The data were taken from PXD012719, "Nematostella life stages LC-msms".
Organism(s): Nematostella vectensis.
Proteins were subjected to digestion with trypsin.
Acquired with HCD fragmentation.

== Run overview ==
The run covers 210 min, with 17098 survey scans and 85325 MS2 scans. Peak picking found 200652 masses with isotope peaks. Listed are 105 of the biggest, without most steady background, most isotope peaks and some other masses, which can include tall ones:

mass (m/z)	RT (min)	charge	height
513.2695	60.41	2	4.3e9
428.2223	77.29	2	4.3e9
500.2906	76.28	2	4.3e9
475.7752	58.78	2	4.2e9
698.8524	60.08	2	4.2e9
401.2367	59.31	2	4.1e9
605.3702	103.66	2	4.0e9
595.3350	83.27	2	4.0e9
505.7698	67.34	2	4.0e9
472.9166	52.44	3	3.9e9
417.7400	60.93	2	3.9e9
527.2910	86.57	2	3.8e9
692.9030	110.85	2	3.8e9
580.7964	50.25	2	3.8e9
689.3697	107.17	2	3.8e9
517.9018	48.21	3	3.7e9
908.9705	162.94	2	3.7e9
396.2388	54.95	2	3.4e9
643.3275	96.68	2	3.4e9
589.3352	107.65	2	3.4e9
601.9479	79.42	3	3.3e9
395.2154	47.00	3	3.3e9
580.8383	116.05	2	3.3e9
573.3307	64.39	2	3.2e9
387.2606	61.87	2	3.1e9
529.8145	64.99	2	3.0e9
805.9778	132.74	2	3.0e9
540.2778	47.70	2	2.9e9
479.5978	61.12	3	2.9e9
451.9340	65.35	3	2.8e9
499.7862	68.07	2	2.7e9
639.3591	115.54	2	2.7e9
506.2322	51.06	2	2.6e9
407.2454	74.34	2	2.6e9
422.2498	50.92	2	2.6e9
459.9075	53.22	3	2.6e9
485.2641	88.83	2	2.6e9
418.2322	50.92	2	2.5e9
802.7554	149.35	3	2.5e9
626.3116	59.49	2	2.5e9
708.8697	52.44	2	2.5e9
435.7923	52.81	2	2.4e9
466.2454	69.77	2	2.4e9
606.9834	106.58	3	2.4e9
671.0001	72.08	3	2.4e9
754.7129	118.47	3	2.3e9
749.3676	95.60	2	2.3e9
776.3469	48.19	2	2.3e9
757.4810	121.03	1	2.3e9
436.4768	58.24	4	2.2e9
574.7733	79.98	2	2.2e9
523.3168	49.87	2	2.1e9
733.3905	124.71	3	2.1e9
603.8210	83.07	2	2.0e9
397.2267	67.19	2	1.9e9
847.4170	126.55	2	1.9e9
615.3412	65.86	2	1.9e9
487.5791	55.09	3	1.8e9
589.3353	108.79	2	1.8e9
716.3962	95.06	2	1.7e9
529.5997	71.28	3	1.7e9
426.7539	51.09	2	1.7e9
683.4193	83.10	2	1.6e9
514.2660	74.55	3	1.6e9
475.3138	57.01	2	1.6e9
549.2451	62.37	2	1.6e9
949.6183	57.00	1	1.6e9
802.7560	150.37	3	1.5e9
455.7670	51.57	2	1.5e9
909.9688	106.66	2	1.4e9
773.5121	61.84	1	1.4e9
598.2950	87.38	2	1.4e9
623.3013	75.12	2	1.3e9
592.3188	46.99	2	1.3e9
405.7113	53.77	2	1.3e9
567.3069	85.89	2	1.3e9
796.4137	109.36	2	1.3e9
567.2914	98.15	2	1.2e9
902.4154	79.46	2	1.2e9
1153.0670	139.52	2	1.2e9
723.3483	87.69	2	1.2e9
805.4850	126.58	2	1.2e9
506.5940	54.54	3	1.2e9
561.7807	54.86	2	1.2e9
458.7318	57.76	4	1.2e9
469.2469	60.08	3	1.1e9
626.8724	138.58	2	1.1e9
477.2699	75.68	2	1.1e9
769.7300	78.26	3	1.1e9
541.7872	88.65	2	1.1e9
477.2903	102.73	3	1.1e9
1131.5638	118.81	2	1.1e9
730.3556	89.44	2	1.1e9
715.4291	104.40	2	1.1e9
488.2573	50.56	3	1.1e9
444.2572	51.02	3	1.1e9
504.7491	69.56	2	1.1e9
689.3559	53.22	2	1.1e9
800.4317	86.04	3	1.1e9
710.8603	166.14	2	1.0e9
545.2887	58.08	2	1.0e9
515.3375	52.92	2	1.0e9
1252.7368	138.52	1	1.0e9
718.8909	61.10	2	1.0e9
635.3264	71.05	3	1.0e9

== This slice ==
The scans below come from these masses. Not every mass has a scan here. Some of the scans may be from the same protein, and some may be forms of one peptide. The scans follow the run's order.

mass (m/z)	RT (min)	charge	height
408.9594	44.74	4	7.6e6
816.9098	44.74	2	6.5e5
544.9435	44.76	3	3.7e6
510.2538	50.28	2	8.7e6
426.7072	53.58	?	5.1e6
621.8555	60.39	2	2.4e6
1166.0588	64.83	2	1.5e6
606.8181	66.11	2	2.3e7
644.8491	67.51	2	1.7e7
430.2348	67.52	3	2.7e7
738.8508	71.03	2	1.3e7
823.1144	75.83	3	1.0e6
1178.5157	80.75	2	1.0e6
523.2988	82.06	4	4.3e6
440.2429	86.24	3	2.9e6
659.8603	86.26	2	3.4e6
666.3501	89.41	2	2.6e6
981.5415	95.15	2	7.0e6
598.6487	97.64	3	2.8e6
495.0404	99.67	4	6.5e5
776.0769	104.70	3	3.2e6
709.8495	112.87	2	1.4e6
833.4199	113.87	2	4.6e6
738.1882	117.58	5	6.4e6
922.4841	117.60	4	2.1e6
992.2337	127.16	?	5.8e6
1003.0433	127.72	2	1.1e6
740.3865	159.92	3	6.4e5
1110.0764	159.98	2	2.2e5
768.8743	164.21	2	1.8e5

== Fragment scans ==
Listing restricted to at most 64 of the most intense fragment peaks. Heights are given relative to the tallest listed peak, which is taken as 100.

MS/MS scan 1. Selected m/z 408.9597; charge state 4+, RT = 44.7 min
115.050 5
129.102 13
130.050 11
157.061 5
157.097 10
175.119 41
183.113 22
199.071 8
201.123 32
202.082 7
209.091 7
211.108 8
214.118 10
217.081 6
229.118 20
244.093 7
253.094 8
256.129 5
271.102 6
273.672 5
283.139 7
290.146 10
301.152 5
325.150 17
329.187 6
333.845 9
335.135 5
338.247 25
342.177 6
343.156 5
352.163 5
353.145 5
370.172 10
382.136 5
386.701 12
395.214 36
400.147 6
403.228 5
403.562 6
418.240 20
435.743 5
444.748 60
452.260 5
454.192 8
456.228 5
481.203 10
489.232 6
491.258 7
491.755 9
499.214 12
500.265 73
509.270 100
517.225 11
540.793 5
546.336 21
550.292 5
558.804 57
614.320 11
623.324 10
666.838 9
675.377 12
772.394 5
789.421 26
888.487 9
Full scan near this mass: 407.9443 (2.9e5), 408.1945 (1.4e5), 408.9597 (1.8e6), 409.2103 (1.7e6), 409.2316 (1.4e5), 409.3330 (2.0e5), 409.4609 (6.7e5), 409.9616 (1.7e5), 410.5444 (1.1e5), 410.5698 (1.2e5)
Labelled peaks: 115.050 [int GG]; 129.102 [a2]; 157.097 [b2]; 175.119 [y1]; 199.071 [int SE-H2O]; 201.123 [int EV-CO]; 202.082 [int GGS]; 211.108 [int EV-H2O]; 214.118 [b3]; 217.081 [int SE]; 229.118 [int EV]; 244.093 [int NE]; 273.672 [y4^2]; 283.139 [b4-H2O]; 290.146 [y2]; 301.152 [b4]; 329.187 [y5-H2O^2]; 370.172 [b5-H2O]; 386.701 [y6-NH3^2]; 395.214 [y6^2]; 418.240 [y3]; 435.743 [y7-H2O^2]; 444.748 [y7^2]; 489.232 [a6]; 499.214 [b6-H2O]; 500.265 [y8-H2O^2]; 509.270 [y8^2]; 517.225 [b6]; 546.336 [y4]; 550.292 [y9-NH3^2]; 558.804 [y9^2]; 614.320 [y10-H2O^2]; 623.324 [y10^2]; 666.838 [y11^2]; 675.377 [y5]; 772.394 [y6-NH3]; 789.421 [y6]; 888.487 [y7]
Peptide call: VGGSSEVEVNEKKDR (99%)
Protein: Heat shock protein 60 (NEMVEDRAFT_v1g178049, A7RHS7)

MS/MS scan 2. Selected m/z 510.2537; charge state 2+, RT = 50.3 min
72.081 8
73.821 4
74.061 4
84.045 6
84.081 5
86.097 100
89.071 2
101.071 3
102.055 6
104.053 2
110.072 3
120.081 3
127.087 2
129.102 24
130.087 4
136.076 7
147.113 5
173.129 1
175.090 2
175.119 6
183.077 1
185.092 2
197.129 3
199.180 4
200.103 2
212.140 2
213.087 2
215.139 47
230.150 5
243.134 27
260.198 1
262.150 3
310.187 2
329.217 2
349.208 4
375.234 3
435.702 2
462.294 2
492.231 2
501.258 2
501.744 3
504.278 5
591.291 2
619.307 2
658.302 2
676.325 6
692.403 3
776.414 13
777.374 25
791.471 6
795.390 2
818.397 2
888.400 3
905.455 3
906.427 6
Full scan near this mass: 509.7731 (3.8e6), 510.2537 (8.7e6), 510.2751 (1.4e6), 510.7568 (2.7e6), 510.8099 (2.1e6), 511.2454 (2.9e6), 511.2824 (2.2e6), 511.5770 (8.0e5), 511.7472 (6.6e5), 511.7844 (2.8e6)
Labelled peaks: 74.061 [Imm-T]; 84.045 [Imm-E-H2O]; 86.097 [Imm-L/I]; 102.055 [Imm-E]; 175.119 [y1]; 215.139 [a2]; 243.134 [b2]; 262.150 [y2]; 375.234 [y3]; 501.744 [precursor-NH3^2]; 504.278 [y4]; 619.307 [y5]; 676.325 [y6]; 777.374 [y7]; 888.400 [y8-H2O]; 906.427 [y8]
Peptide call: IETGDELSR (99%)
Protein: Coactosin-like protein (NEMVEDRAFT_v1g170922, A7SI89)

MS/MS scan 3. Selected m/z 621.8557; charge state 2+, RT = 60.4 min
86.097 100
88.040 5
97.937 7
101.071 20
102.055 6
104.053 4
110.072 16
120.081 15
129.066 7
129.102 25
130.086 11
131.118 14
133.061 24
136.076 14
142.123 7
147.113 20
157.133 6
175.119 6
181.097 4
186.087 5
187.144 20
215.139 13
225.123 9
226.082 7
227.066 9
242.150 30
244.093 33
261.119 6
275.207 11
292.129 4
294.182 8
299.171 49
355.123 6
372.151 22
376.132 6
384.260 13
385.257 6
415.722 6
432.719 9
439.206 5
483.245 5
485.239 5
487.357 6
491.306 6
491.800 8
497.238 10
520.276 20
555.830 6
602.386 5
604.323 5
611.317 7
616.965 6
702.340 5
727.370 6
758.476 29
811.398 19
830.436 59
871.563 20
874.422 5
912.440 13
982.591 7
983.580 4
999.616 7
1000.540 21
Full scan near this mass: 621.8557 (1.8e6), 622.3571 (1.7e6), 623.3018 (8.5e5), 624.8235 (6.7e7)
Labelled peaks: 86.097 [Imm-L/I]; 88.040 [a1]; 101.071 [Imm-Q]; 129.102 [y1-H2O]; 130.086 [y1-NH3]; 147.113 [y1]; 226.082 [b2-H2O]; 227.066 [b2-NH3]; 244.093 [b2]; 275.207 [y2]; 299.171 [int QLG]; 355.123 [b3-NH3]; 372.151 [b3]; 485.239 [b4]; 487.357 [y4]; 491.306 [y9-H2O^2]; 491.800 [y9-NH3^2]; 555.830 [y10-NH3^2]; 602.386 [y5]; 758.476 [y7]; 871.563 [y8]; 982.591 [y9-NH3]; 999.616 [y9]
Peptide call: DQQLGVDLVKK (99%)
Protein: Heat shock protein 60 (NEMVEDRAFT_v1g178049, A7RHS7)

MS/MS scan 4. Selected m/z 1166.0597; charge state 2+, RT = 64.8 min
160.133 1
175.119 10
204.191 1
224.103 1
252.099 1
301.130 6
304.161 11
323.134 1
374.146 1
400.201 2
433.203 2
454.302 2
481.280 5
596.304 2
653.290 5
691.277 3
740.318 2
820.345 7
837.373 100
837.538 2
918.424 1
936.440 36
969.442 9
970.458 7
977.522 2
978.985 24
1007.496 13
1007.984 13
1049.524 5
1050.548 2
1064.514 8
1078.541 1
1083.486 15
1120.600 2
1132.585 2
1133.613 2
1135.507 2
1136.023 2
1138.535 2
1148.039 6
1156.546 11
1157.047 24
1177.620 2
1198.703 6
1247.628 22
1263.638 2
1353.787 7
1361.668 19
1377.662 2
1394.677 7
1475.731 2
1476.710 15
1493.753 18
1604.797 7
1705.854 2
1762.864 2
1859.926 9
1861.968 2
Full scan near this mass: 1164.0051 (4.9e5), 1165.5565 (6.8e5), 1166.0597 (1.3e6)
Labelled peaks: 175.119 [y1]; 304.161 [y2]; 374.146 [b4]; 433.203 [y3]; 481.280 [int PPGTK]; 596.304 [int PPGTKD]; 653.290 [y5]; 740.318 [y6]; 820.345 [y7-NH3]; 837.373 [y7]; 918.424 [y8-H2O]; 936.440 [y8]; 969.442 [b10]; 970.458 [y18-NH3^2]; 978.985 [y18^2]; 1007.496 [y19^2]; 1049.524 [y9]; 1064.514 [y20^2]; 1083.486 [b11]; 1156.546 [precursor-H2O^2]; 1157.047 [precursor-NH3^2]; 1247.628 [y11]; 1361.668 [y12]; 1377.662 [b14-NH3]; 1394.677 [b14]; 1475.731 [b15-H2O]; 1476.710 [y13]; 1493.753 [b15]; 1604.797 [y14]; 1705.854 [y15]; 1762.864 [y16]; 1859.926 [y17]
Peptide call: MANGPPGTKDNPTIVPSGYEER via the M+1 peak (99%)
Protein: Cytochrome c oxidase subunit 5B, mitochondrial (NEMVEDRAFT_v1g116927, A7SG22)

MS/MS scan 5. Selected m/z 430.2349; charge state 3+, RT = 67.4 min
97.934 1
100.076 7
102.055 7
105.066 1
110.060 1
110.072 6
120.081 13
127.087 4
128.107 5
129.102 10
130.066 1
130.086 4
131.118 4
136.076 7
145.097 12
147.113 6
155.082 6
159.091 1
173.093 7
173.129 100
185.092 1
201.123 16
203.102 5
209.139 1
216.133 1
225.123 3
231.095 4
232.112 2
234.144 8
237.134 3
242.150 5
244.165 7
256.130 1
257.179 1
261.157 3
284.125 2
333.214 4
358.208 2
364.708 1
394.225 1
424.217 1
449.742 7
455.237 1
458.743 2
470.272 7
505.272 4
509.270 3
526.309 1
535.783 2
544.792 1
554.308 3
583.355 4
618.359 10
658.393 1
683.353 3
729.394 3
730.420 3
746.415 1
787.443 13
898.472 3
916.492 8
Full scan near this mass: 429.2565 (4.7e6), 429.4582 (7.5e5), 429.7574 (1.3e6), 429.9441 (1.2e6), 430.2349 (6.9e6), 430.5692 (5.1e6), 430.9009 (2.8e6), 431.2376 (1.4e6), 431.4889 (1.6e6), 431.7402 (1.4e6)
Labelled peaks: 102.055 [Imm-E]; 110.072 [Imm-H]; 120.081 [Imm-F]; 129.102 [y1-H2O]; 130.086 [y1-NH3]; 145.097 [int AT-CO]; 147.113 [y1]; 155.082 [int AT-H2O]; 173.093 [int AT]; 173.129 [a2]; 201.123 [b2]; 209.139 [int HV-CO]; 216.133 [y2-H2O]; 234.144 [y2]; 237.134 [int HV]; 244.165 [a3]; 261.157 [int FL]; 333.214 [y3]; 394.225 [y7^2]; 449.742 [y8-H2O^2]; 455.237 [int GFLH]; 458.743 [y8^2]; 470.272 [y4]; 509.270 [y9^2]; 535.783 [y10-H2O^2]; 544.792 [y10^2]; 583.355 [y5]; 730.420 [y6]; 787.443 [y7]; 898.472 [y8-H2O]; 916.492 [y8]
Peptide call: SIATEGFLHVSK (99%)
Protein: Heat shock protein 60 (NEMVEDRAFT_v1g178049, A7RHS7)

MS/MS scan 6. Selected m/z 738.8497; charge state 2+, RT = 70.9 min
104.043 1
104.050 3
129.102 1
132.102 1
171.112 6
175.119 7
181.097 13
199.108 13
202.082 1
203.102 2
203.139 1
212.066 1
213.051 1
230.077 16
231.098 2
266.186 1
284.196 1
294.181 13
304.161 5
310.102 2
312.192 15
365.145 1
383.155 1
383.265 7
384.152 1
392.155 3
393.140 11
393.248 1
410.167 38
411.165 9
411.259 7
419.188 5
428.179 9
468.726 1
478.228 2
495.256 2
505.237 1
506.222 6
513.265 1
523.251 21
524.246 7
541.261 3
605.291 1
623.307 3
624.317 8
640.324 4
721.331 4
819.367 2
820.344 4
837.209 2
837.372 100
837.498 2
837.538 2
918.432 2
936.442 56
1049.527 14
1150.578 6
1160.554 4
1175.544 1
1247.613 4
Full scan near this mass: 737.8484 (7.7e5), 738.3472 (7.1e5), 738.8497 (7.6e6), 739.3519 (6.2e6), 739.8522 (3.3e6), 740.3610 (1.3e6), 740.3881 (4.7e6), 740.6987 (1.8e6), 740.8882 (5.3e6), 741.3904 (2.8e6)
Labelled peaks: 171.112 [int PT-CO]; 175.119 [y1]; 181.097 [int PT-H2O]; 199.108 [int PT]; 202.082 [a2]; 212.066 [b2-H2O]; 213.051 [b2-NH3]; 230.077 [b2]; 294.181 [int PTI-H2O]; 304.161 [y2]; 310.102 [b3-NH3]; 312.192 [int PTI]; 410.167 [b4-H2O]; 411.259 [int PTIV]; 419.188 [y7^2]; 428.179 [b4]; 468.726 [y8^2]; 513.265 [a5]; 523.251 [b5-H2O]; 541.261 [b5]; 623.307 [b6-NH3]; 624.317 [y11^2]; 640.324 [b6]; 819.367 [y7-H2O]; 820.344 [y7-NH3]; 837.372 [y7]; 918.432 [y8-H2O]; 936.442 [y8]; 1049.527 [y9]; 1150.578 [y10]; 1247.613 [y11]
Peptide call: DNPTIVPSGYEER (99%)
Protein: Cytochrome c oxidase subunit 5B, mitochondrial (NEMVEDRAFT_v1g116927, A7SG22)

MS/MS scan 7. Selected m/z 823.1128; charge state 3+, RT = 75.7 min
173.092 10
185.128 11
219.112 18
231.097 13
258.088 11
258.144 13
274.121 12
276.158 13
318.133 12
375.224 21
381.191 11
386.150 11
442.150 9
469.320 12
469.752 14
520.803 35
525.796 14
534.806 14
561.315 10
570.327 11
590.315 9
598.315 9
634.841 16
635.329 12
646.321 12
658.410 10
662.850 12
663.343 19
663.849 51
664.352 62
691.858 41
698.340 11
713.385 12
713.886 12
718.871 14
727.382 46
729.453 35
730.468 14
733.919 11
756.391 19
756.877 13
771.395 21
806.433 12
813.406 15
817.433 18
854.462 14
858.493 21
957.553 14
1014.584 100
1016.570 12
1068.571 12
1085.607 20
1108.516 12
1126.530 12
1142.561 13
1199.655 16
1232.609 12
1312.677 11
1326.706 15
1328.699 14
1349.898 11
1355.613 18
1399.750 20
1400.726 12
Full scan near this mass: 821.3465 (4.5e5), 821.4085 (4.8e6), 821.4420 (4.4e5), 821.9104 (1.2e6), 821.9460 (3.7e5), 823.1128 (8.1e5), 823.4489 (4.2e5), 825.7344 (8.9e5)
Labelled peaks: 185.128 [b2]; 258.088 [int PC(cam)]; 258.144 [y2-H2O]; 276.158 [y2]; 375.224 [y3]; 386.150 [int PC(cam)Q]; 469.320 [b4]; 469.752 [b8-NH3^2]; 525.796 [b9-H2O^2]; 534.806 [b9^2]; 561.315 [b10-H2O^2]; 570.327 [b10^2]; 634.841 [b11^2]; 658.410 [y6]; 691.858 [b12^2]; 718.871 [b13-NH3^2]; 727.382 [b13^2]; 729.453 [y7]; 817.433 [precursor-NH3^3]; 854.462 [b7]; 858.493 [y8]; 957.553 [y9]; 1014.584 [y10]; 1085.607 [y11]; 1199.655 [y12]; 1328.699 [y13]; 1399.750 [y14]
Peptide call: ALRKPC(cam)QTIAENAGVEAALVVEK (99%)
Protein: Heat shock protein 60 (NEMVEDRAFT_v1g178049, A7RHS7)

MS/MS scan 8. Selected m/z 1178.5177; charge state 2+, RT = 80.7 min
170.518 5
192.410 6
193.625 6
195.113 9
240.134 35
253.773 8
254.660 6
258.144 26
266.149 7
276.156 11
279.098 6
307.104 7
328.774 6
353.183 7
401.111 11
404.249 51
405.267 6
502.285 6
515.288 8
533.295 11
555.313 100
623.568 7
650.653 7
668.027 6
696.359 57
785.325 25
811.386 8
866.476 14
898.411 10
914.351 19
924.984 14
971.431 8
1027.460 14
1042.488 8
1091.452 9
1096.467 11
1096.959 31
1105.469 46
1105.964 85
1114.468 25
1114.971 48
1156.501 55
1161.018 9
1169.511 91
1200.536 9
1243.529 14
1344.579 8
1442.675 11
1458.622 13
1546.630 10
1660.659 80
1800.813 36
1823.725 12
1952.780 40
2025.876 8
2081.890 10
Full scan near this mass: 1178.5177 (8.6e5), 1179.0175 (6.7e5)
Labelled peaks: 258.144 [y2-H2O]; 276.156 [y2]; 279.098 [int DY]; 401.111 [b3]; 404.249 [y3]; 515.288 [y4-H2O]; 533.295 [y4]; 696.359 [y5]; 785.325 [b6]; 811.386 [y6]; 898.411 [y7]; 914.351 [b7]; 1027.460 [b8]; 1096.467 [y9-NH3]; 1096.959 [b18-NH3^2]; 1105.469 [b18^2]; 1105.964 [b18^2 isotope]; 1156.501 [b9]; 1169.511 [precursor-H2O^2]; 1200.536 [y10]; 1243.529 [b10]; 1344.579 [b11]; 1442.675 [y12]; 1458.622 [b12]; 1660.659 [b14]; 1823.725 [b15]; 1952.780 [b16]
Peptide call: C(cam)EQ(-nh3)IRDELESTNSDYEKEK (70%); or other (30%)
Protein: Heat shock protein 60 (NEMVEDRAFT_v1g178049, A7RHS7), if the peptide is right

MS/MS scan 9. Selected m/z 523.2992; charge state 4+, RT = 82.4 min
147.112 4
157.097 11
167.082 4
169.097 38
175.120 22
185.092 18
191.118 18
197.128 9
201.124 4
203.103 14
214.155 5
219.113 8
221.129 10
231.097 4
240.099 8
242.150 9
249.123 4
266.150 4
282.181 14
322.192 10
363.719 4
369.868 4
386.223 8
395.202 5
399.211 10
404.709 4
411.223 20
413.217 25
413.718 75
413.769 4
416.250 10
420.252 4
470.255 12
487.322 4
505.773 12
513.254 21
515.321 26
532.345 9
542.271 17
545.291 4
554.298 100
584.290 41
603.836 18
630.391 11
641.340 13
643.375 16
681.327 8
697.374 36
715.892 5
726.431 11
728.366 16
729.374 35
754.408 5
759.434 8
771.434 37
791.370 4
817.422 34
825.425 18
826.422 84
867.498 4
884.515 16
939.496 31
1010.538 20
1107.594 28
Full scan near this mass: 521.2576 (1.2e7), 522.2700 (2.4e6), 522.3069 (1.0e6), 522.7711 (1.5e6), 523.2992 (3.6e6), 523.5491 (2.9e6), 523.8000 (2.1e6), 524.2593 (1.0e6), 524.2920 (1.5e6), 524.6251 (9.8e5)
Labelled peaks: 169.097 [int PA]; 175.120 [y1]; 197.128 [int VP]; 201.124 [int IS]; 214.155 [int QI-CO]; 242.150 [int QI]; 282.181 [int PAL]; 322.192 [b6^2]; 369.868 [y10^3]; 386.223 [b7^2]; 399.211 [y3]; 404.709 [y7-H2O^2]; 411.223 [int PALE]; 413.718 [y7^2]; 416.250 [b4]; 470.255 [y8^2]; 487.322 [a5]; 505.773 [y9^2]; 513.254 [y4]; 515.321 [b5]; 545.291 [y10-H2O^2]; 554.298 [y10^2]; 584.290 [y5]; 603.836 [y11^2]; 643.375 [b6]; 697.374 [y6]; 715.892 [y13-NH3^2]; 754.408 [b7-NH3]; 771.434 [b7]; 826.422 [y7]; 867.498 [b8-NH3]; 884.515 [b8]; 939.496 [y8]; 1010.538 [y9]; 1107.594 [y10]
Peptide call: KISSVQQIVPALELANSHR (99%)
Protein: Heat shock protein 60 (NEMVEDRAFT_v1g178049, A7RHS7)

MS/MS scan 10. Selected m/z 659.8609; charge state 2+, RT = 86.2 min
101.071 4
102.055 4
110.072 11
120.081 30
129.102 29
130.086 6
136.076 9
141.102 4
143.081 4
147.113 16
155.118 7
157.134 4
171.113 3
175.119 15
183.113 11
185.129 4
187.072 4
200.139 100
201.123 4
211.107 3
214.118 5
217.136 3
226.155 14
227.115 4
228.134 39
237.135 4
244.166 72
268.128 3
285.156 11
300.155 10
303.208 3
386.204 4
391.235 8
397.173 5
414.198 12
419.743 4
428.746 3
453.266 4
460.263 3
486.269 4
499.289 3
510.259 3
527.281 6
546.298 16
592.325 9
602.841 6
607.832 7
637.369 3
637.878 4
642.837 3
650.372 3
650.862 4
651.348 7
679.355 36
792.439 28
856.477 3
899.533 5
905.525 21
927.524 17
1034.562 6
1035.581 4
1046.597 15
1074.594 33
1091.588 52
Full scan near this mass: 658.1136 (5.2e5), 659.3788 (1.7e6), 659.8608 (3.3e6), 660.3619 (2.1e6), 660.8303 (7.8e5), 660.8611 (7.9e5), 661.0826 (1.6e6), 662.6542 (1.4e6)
Labelled peaks: 102.055 [Imm-E]; 171.113 [int IG]; 175.119 [y1]; 183.113 [int IS-H2O]; 187.072 [int GE]; 200.139 [a2]; 201.123 [int IS]; 211.107 [b2-NH3]; 228.134 [b2]; 268.128 [b3-NH3]; 285.156 [b3]; 300.155 [int IGE]; 386.204 [a4]; 397.173 [b4-NH3]; 414.198 [b4]; 453.266 [y8^2]; 499.289 [a5]; 510.259 [b5-NH3]; 527.281 [b5]; 546.298 [y10^2]; 592.325 [y5]; 602.841 [y11^2]; 650.862 [precursor-H2O^2]; 651.348 [precursor-NH3^2]; 679.355 [y6]; 792.439 [y7]; 905.525 [y8]; 1034.562 [y9]; 1091.588 [y10]
Peptide call: NIGELISSAMKR (99%)
Protein: Heat shock protein 60 (NEMVEDRAFT_v1g178049, A7RHS7)

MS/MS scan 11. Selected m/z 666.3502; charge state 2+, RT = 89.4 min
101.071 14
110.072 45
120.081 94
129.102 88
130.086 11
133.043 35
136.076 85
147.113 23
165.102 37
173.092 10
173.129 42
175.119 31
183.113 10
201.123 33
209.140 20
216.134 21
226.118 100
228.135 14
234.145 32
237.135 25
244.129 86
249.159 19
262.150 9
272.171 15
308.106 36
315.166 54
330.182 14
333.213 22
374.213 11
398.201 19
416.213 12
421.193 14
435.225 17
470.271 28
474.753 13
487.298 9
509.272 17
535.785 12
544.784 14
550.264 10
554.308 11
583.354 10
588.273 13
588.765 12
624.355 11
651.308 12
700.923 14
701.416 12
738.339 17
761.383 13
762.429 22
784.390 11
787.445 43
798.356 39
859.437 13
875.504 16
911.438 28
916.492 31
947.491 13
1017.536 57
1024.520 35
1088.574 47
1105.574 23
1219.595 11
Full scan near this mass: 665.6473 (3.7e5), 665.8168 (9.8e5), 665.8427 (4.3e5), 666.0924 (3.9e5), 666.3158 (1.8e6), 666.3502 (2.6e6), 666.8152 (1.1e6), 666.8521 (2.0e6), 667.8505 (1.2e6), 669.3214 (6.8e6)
Compared with scan 5, this peptide measures about 43.00 Da heavier. Recurring here: that scan's y1, y2, y3, y4, y5, y7, y8 and y9^2. Moved by the same mass: that scan's b2 to 244.129.
Labelled peaks: 110.072 [Imm-H]; 120.081 [Imm-F]; 129.102 [y1-H2O]; 130.086 [y1-NH3]; 147.113 [y1]; 173.092 [int AT]; 209.140 [int HV-CO]; 216.134 [a2]; 226.118 [b2-H2O]; 234.145 [y2]; 237.135 [int HV]; 244.129 [b2]; 315.166 [b3]; 333.213 [y3]; 398.201 [b4-H2O]; 416.213 [b4]; 470.271 [y4]; 509.272 [y9^2]; 535.785 [y10-H2O^2]; 583.354 [y5]; 787.445 [y7]; 916.492 [y8]; 1017.536 [y9]; 1088.574 [y10]
Peptide call: (carb)-SIATEGFLHVSK (85%); or other (15%)
Protein: Heat shock protein 60 (NEMVEDRAFT_v1g178049, A7RHS7)

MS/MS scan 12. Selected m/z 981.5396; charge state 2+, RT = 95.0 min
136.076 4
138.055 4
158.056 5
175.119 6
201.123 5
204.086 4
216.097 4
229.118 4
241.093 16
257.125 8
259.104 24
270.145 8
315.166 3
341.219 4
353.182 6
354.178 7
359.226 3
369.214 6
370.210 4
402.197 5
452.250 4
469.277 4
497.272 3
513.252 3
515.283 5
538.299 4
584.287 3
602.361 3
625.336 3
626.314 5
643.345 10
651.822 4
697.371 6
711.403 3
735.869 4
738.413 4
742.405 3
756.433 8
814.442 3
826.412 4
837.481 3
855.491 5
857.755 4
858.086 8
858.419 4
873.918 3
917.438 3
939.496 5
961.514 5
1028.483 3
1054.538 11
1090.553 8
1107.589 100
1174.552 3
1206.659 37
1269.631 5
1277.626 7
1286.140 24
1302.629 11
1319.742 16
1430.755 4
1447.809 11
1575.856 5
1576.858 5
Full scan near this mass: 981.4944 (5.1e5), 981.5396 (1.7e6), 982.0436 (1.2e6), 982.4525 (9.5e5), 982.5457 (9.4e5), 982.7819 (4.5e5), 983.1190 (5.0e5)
Relative to scan 9, the neutral mass is about 128.10 Da lighter. Recurring here: scan 9's y1, y4, y5, y6, y7, y8 and y10. Moved by the same mass: scan 9's b6 to 515.283 (b5 here), b7 to 643.345 (b6 here).
Labelled peaks: 175.119 [y1]; 201.123 [b2]; 257.125 [int QQ]; 270.145 [b3-H2O]; 315.166 [int SVQ]; 341.219 [int QIV]; 369.214 [b4-H2O]; 370.210 [int QQI]; 402.197 [int SSVQ]; 469.277 [int VQQI]; 497.272 [b5-H2O]; 513.252 [y4]; 515.283 [b5]; 584.287 [y5]; 625.336 [b6-H2O]; 626.314 [b6-NH3]; 643.345 [b6]; 697.371 [y6]; 738.413 [b7-H2O]; 756.433 [b7]; 826.412 [y7]; 837.481 [b8-H2O]; 855.491 [b8]; 939.496 [y8]; 1090.553 [y10-NH3]; 1107.589 [y10]; 1206.659 [y11]; 1319.742 [y12]; 1430.755 [y13-NH3]; 1447.809 [y13]; 1575.856 [y14]; 1576.858 [y14 isotope]
Peptide call: ISSVQQIVPALELANSHR (99%)
Protein: Heat shock protein 60 (NEMVEDRAFT_v1g178049, A7RHS7)

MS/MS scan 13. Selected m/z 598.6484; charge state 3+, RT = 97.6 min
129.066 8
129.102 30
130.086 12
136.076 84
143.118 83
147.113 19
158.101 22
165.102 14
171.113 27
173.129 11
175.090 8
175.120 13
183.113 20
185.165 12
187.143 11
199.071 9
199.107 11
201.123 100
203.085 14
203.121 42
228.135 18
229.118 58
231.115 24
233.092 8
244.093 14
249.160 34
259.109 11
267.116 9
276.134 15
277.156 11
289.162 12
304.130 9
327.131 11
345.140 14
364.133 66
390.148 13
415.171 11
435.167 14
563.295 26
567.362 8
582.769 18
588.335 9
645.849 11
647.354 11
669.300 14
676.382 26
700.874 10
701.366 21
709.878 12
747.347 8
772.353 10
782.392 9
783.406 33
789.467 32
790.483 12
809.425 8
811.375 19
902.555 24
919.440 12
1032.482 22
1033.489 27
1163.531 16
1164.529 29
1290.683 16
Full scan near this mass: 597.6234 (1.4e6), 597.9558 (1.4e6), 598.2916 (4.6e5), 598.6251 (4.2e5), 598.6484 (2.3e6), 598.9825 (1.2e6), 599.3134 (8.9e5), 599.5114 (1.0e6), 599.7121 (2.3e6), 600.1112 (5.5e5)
Labelled peaks: 129.102 [y1-H2O]; 130.086 [y1-NH3]; 147.113 [y1]; 201.123 [a2]; 229.118 [b2]; 563.295 [y4]; 588.335 [y9^2]; 645.849 [y10^2]; 676.382 [y5]; 700.874 [y11-H2O^2]; 701.366 [y11-NH3^2]; 709.878 [y11^2]; 783.406 [y12^2]; 789.467 [y6]; 902.555 [y7]; 1290.683 [y10]
Peptide call: VEFQDC(cam)LLLLC(cam)QKK (99%)
Protein: Heat shock protein 60 (NEMVEDRAFT_v1g178049, A7RHS7)

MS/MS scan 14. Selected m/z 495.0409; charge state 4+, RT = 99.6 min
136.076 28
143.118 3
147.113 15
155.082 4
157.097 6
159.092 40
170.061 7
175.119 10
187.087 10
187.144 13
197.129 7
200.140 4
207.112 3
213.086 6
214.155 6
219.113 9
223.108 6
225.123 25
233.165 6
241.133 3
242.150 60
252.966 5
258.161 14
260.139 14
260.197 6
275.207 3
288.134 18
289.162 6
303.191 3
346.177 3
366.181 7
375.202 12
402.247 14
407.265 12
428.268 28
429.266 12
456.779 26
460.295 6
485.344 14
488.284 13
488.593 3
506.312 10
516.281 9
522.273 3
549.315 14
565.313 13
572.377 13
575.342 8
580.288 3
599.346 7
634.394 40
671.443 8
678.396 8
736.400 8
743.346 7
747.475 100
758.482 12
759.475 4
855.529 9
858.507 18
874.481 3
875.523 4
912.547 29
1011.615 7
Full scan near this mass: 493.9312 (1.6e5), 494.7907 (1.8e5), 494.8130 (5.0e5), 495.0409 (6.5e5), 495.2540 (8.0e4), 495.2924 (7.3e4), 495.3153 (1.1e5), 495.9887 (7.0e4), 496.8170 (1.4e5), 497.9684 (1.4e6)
Labelled peaks: 147.113 [y1]; 159.092 [Imm-W]; 200.140 [b2]; 275.207 [y2]; 366.181 [int FAF]; 428.268 [y8^2]; 456.779 [y9^2]; 485.344 [y4]; 506.312 [y10^2]; 565.313 [b5]; 572.377 [y5]; 599.346 [y11^2]; 671.443 [y6]; 678.396 [b6]; 758.482 [y7]; 855.529 [y8]; 912.547 [y9]; 1011.615 [y10]
Peptide call: AKFAFITWVGPSVSPLKK via the M+1 peak (99%)
Protein: Coactosin-like protein (NEMVEDRAFT_v1g170922, A7SI89)

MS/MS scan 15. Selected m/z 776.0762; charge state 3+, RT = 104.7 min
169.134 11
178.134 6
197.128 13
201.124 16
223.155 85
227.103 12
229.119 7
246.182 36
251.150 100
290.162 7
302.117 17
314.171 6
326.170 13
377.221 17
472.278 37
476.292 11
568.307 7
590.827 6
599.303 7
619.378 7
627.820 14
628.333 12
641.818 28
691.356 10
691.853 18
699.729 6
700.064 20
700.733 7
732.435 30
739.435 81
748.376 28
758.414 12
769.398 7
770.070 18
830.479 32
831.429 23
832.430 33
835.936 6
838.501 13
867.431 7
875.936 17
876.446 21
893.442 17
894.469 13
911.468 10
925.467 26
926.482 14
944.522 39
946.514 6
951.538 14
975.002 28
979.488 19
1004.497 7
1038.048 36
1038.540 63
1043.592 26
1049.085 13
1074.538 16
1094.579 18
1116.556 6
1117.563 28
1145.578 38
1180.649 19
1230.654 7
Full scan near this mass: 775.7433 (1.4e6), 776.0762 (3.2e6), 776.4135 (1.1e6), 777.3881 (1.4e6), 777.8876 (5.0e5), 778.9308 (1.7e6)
Labelled peaks: 223.155 [a2]; 246.182 [y2]; 251.150 [b2]; 290.162 [b3-H2O]; 377.221 [y3]; 476.292 [y4]; 590.827 [y11^2]; 641.818 [b12^2]; 691.356 [b13^2]; 691.853 [b13^2 isotope]; 748.376 [b14^2]; 769.398 [b7]; 770.070 [precursor-NH3^3]; 830.479 [y8]; 835.936 [y16^2]; 867.431 [b17-NH3^2]; 875.936 [b17^2]; 925.467 [b18^2]; 944.522 [y9]; 975.002 [b19^2]; 1038.048 [y20^2]; 1043.592 [y10]; 1074.538 [b10]; 1094.579 [y21^2]; 1145.578 [b11]; 1180.649 [y11]
Peptide call: HLGSFINSFAAHVNPTGVVMVK via the M+1 peak (99%)
Protein: Alpha-galactosidase (NEMVEDRAFT_v1g170108, A7SFR2)

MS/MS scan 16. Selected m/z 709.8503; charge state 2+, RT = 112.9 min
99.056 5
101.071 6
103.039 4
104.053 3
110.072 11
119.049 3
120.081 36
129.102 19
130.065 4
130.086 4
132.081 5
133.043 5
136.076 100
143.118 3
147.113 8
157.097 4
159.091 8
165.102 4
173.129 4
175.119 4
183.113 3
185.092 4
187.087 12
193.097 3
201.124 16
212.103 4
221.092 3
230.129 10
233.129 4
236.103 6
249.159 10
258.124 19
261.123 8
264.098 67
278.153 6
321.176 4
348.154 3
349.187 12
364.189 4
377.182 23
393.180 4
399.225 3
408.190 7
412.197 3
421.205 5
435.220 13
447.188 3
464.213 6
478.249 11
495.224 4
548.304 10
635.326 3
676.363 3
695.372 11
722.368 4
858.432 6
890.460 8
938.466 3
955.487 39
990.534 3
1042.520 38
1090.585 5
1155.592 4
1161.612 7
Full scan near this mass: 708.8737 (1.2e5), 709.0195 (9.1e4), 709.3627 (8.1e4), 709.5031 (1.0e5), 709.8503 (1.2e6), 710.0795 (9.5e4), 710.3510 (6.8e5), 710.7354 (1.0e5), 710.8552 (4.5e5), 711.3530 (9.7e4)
Labelled peaks: 120.081 [Imm-F]; 129.102 [y1-H2O]; 130.086 [y1-NH3]; 136.076 [Imm-Y]; 147.113 [y1]; 157.097 [int SP-CO]; 173.129 [int IS-CO]; 183.113 [int IS-H2O]; 185.092 [int SP]; 201.124 [int IS]; 233.129 [int PY-CO]; 236.103 [a2]; 261.123 [int PY]; 264.098 [b2]; 321.176 [y3]; 348.154 [int SPY]; 349.187 [a3]; 364.189 [int YIS]; 377.182 [b3]; 408.190 [int PYF]; 421.205 [y7-NH3^2]; 435.220 [y4]; 464.213 [b4]; 478.249 [y8^2]; 495.224 [int SPYF]; 548.304 [y5]; 695.372 [y6]; 858.432 [y7]; 938.466 [y8-NH3]; 955.487 [y8]; 1042.520 [y9]
Peptide call: (carb)-GYISPYFINSSK (85%); or other (15%)
Protein: Heat shock protein 60 (NEMVEDRAFT_v1g178049, A7RHS7)

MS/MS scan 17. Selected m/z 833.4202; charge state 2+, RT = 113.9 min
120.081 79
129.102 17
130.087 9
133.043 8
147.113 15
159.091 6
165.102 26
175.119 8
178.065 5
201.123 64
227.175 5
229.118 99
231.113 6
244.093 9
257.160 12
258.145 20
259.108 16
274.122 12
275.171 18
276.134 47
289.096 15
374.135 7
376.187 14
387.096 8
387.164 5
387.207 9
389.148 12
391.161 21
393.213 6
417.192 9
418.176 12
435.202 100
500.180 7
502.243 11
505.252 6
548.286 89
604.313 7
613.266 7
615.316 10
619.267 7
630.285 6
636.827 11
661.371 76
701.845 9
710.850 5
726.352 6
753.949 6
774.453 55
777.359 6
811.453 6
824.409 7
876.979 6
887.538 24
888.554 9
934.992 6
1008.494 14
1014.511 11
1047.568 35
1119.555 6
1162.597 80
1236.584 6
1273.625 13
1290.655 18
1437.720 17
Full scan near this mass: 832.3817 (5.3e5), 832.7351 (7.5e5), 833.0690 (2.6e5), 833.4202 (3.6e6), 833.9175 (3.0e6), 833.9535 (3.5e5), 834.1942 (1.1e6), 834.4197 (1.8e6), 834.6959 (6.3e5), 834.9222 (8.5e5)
Compared with scan 13, this peptide measures about 128.10 Da lighter. Shared peaks include that scan's b2 and y1. Moved by the same mass: scan 13's y4 to 435.202 (y3 here), y5 to 548.286 (y4 here), y6 to 661.371 (y5 here), y7 to 774.453 (y6 here), y10 to 1162.597 (y9 here).
Labelled peaks: 120.081 [Imm-F]; 129.102 [y1-H2O]; 130.087 [y1-NH3]; 133.043 [Imm-C(cam)]; 147.113 [y1]; 201.123 [a2]; 227.175 [int LL]; 229.118 [b2]; 244.093 [int QD]; 257.160 [y2-H2O]; 258.145 [y2-NH3]; 274.122 [int C(cam)L]; 275.171 [y2]; 276.134 [int FQ]; 289.096 [int C(cam)Q]; 376.187 [b3]; 387.207 [int C(cam)LL]; 389.148 [int DC(cam)L]; 391.161 [int FQD]; 417.192 [y3-H2O]; 418.176 [y3-NH3]; 435.202 [y3]; 548.286 [y4]; 619.267 [b5]; 636.827 [y10-H2O^2]; 661.371 [y5]; 710.850 [y11-NH3^2]; 774.453 [y6]; 824.409 [precursor-H2O^2]; 887.538 [y7]; 1047.568 [y8]; 1162.597 [y9]; 1273.625 [y10-NH3]; 1290.655 [y10]; 1437.720 [y11]
Peptide call: VEFQDC(cam)LLLLC(cam)QK (99%)
Protein: Heat shock protein 60 (NEMVEDRAFT_v1g178049, A7RHS7)

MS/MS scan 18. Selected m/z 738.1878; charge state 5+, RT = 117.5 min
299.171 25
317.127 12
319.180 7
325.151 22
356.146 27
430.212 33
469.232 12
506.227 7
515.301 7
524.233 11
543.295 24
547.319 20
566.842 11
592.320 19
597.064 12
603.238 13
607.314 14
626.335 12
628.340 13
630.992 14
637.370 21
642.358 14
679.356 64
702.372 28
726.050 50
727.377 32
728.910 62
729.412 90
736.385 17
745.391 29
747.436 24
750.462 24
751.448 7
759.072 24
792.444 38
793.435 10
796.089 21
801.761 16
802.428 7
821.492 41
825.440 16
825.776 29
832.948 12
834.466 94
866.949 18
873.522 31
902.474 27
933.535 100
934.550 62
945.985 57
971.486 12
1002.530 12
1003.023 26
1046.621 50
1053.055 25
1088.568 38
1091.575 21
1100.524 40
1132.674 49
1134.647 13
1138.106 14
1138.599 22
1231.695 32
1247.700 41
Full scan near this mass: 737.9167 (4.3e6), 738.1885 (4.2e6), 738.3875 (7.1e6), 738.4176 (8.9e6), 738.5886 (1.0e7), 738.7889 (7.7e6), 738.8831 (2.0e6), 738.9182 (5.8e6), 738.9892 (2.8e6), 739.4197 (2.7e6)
Compared with scan 10, the neutral mass is about 2368.20 Da heavier. The peaks in common include scan 10's y5, y6, y7 and y10.
Labelled peaks: 299.171 [int AQV]; 319.180 [a3]; 356.146 [int PEE]; 469.232 [int PEEI]; 515.301 [a5]; 543.295 [b5]; 592.320 [y5]; 607.314 [b11^2]; 626.335 [b6-H2O]; 630.992 [y18^3]; 679.356 [y6]; 702.372 [y20^3]; 726.050 [y21^3]; 727.377 [b7-H2O]; 745.391 [b7]; 759.072 [y22^3]; 792.444 [y7]; 801.761 [y23^3]; 825.440 [y24^3]; 825.776 [y24^3 isotope]; 866.949 [y16^2]; 902.474 [y17^2]; 945.985 [y18^2]; 971.486 [b9]; 1002.530 [y19^2]; 1003.023 [y19^2 isotope]; 1053.055 [y20^2]; 1088.568 [y21^2]; 1091.575 [y10]; 1100.524 [b10]; 1138.106 [y22^2]; 1138.599 [y22^2 isotope]
Peptide call: MSKPVTTPEEIAQVATISANGDKNIGELISSAMKR (99%)
Protein: Heat shock protein 60 (NEMVEDRAFT_v1g178049, A7RHS7)

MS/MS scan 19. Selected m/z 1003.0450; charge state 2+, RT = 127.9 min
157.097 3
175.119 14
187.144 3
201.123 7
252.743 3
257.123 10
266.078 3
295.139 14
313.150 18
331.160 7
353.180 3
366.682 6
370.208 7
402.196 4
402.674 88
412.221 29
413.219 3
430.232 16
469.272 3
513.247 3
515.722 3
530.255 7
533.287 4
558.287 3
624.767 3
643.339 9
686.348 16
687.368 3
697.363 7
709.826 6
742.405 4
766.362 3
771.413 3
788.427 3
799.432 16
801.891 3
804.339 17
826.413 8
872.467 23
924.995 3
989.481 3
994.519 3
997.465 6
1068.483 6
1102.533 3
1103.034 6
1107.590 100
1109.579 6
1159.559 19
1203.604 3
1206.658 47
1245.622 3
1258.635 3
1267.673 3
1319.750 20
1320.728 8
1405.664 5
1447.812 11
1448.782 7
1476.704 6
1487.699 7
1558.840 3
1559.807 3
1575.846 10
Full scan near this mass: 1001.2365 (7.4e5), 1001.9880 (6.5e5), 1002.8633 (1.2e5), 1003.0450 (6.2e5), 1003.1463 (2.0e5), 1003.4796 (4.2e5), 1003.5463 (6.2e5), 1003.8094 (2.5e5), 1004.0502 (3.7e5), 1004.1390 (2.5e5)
Relative to scan 12, this peptide measures about 43.01 Da heavier. The peaks in common include scan 12's y4, y6, y7, y10, y11, y12, y13 and y14. Shifted by that mass: that scan's b5 to 558.287, b6 to 686.348, b7 to 799.432.
Labelled peaks: 157.097 [b1]; 175.119 [y1]; 257.123 [int QQ]; 313.150 [b3-H2O]; 331.160 [b3]; 370.208 [int QQI]; 402.196 [int SSVQ]; 412.221 [b4-H2O]; 430.232 [b4]; 513.247 [y4]; 558.287 [b5]; 686.348 [b6]; 697.363 [y6]; 788.427 [y14^2]; 799.432 [b7]; 826.413 [y7]; 872.467 [y16-H2O^2]; 924.995 [y17^2]; 994.519 [precursor-NH3^2]; 1107.590 [y10]; 1206.658 [y11]; 1319.750 [y12]; 1447.812 [y13]; 1558.840 [y14-NH3]; 1575.846 [y14]
Peptide call: (carb)-ISSVQQIVPALELANSHR (90%)
Protein: Heat shock protein 60 (NEMVEDRAFT_v1g178049, A7RHS7)

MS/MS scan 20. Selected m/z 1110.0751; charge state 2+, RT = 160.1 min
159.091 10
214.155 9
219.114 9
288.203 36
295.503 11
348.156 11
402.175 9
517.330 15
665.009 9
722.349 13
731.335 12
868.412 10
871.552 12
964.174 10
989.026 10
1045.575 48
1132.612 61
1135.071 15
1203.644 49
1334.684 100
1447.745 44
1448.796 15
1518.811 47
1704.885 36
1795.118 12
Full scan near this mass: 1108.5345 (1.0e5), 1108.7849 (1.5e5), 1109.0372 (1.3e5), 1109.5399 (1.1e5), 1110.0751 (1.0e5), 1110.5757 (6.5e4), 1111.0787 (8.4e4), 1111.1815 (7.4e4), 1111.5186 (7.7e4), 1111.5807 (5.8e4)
Labelled peaks: 159.091 [Imm-W]; 288.203 [y2]; 402.175 [b4]; 722.349 [y6]; 1045.575 [y9]; 1132.612 [y10]; 1203.644 [y11]; 1334.684 [y12]; 1447.745 [y13]; 1518.811 [y14]; 1704.885 [y15]
Peptide call: AQMALWAIMASPLIMSTDLR (99%)
Protein: Alpha-galactosidase (NEMVEDRAFT_v1g170108, A7SFR2)

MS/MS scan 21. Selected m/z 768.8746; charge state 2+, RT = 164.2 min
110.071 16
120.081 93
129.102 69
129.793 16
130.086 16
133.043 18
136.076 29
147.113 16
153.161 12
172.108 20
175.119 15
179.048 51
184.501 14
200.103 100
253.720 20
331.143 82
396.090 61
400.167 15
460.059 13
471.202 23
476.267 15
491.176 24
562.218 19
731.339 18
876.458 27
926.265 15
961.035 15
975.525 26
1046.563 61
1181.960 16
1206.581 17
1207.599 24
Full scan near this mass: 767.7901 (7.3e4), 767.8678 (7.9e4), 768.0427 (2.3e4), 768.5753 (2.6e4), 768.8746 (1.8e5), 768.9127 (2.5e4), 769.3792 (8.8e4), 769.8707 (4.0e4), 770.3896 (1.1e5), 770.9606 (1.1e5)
Labelled peaks: 129.102 [y1-H2O]; 130.086 [y1-NH3]; 133.043 [Imm-C(cam)]; 147.113 [y1]; 172.108 [a2]; 200.103 [b2]; 331.143 [b3]; 476.267 [y4]; 491.176 [b4]; 562.218 [b5]; 876.458 [y8]; 975.525 [y9]; 1046.563 [y10]; 1206.581 [y11]
Peptide call: (carb)-GVMC(cam)AVDSVVESLK (90%)
Protein: Heat shock protein 60 (NEMVEDRAFT_v1g178049, A7RHS7)

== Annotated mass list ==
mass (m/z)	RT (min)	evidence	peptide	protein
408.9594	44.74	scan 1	VGGSSEVEVNEKKDR	Heat shock protein 60 (A7RHS7)
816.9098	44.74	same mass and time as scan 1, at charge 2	VGGSSEVEVNEKKDR	Heat shock protein 60 (A7RHS7)
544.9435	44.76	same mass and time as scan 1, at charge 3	VGGSSEVEVNEKKDR	Heat shock protein 60 (A7RHS7)
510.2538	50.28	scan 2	IETGDELSR	Coactosin-like protein (A7SI89)
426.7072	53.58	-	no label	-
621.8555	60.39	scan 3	DQQLGVDLVKK	Heat shock protein 60 (A7RHS7)
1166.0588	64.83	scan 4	MANGPPGTKDNPTIVPSGYEER via the M+1 peak	Cytochrome c oxidase subunit 5B, mitochondrial (A7SG22)
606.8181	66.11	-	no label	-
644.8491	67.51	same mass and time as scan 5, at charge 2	SIATEGFLHVSK	Heat shock protein 60 (A7RHS7)
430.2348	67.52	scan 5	SIATEGFLHVSK	Heat shock protein 60 (A7RHS7)
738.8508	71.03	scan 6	DNPTIVPSGYEER	Cytochrome c oxidase subunit 5B, mitochondrial (A7SG22)
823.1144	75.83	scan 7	ALRKPC(cam)QTIAENAGVEAALVVEK	Heat shock protein 60 (A7RHS7)
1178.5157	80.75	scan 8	C(cam)EQ(-nh3)IRDELESTNSDYEKEK (uncertain)	Heat shock protein 60 (A7RHS7), if the peptide is right
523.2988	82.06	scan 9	KISSVQQIVPALELANSHR	Heat shock protein 60 (A7RHS7)
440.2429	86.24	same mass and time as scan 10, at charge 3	NIGELISSAMKR	Heat shock protein 60 (A7RHS7)
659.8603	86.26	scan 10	NIGELISSAMKR	Heat shock protein 60 (A7RHS7)
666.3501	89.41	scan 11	(carb)-SIATEGFLHVSK	Heat shock protein 60 (A7RHS7)
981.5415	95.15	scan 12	ISSVQQIVPALELANSHR	Heat shock protein 60 (A7RHS7)
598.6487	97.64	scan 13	VEFQDC(cam)LLLLC(cam)QKK	Heat shock protein 60 (A7RHS7)
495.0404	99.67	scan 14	AKFAFITWVGPSVSPLKK via the M+1 peak	Coactosin-like protein (A7SI89)
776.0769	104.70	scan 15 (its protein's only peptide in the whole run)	HLGSFINSFAAHVNPTGVVMVK via the M+1 peak	Alpha-galactosidase (A7SFR2) (rests on one peptide)
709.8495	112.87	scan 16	(carb)-GYISPYFINSSK	Heat shock protein 60 (A7RHS7)
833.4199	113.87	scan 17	VEFQDC(cam)LLLLC(cam)QK	Heat shock protein 60 (A7RHS7)
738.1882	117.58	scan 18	MSKPVTTPEEIAQVATISANGDKNIGELISSAMKR	Heat shock protein 60 (A7RHS7)
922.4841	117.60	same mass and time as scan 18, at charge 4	MSKPVTTPEEIAQVATISANGDKNIGELISSAMKR	Heat shock protein 60 (A7RHS7)
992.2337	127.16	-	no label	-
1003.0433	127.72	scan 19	(carb)-ISSVQQIVPALELANSHR	Heat shock protein 60 (A7RHS7)
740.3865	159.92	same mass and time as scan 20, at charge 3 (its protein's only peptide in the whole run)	AQMALWAIMASPLIMSTDLR	Alpha-galactosidase (A7SFR2) (rests on one peptide)
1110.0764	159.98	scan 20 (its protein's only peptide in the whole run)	AQMALWAIMASPLIMSTDLR	Alpha-galactosidase (A7SFR2) (rests on one peptide)
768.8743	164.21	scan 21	(carb)-GVMC(cam)AVDSVVESLK	Heat shock protein 60 (A7RHS7)

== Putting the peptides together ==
- Scans 1, 3, 5, 7, 9, 10, 11, 12, 13, 16, 17, 18, 19 and 21: 12 peptides of Heat shock protein 60 (NEMVEDRAFT_v1g178049, A7RHS7). These scans cover residues 132-143, 153-166, 168-202, 232-243, 247-278, 416-430 and 470-503 of its 587 residues. Scan 8 may belong here too.
- Scans 2 and 14: 2 peptides of Coactosin-like protein (NEMVEDRAFT_v1g170922, A7SI89). These scans cover residues 66-74 and 76-93 of its 143 residues.
- Scans 4 and 6: 2 peptides of Cytochrome c oxidase subunit 5B, mitochondrial (NEMVEDRAFT_v1g116927, A7SG22). These scans cover residues 26-47 of its 91 residues.
- Scans 15 and 20: 2 peptides of Alpha-galactosidase (NEMVEDRAFT_v1g170108, A7SFR2). These scans cover residues 272-291 and 380-401 of its 406 residues.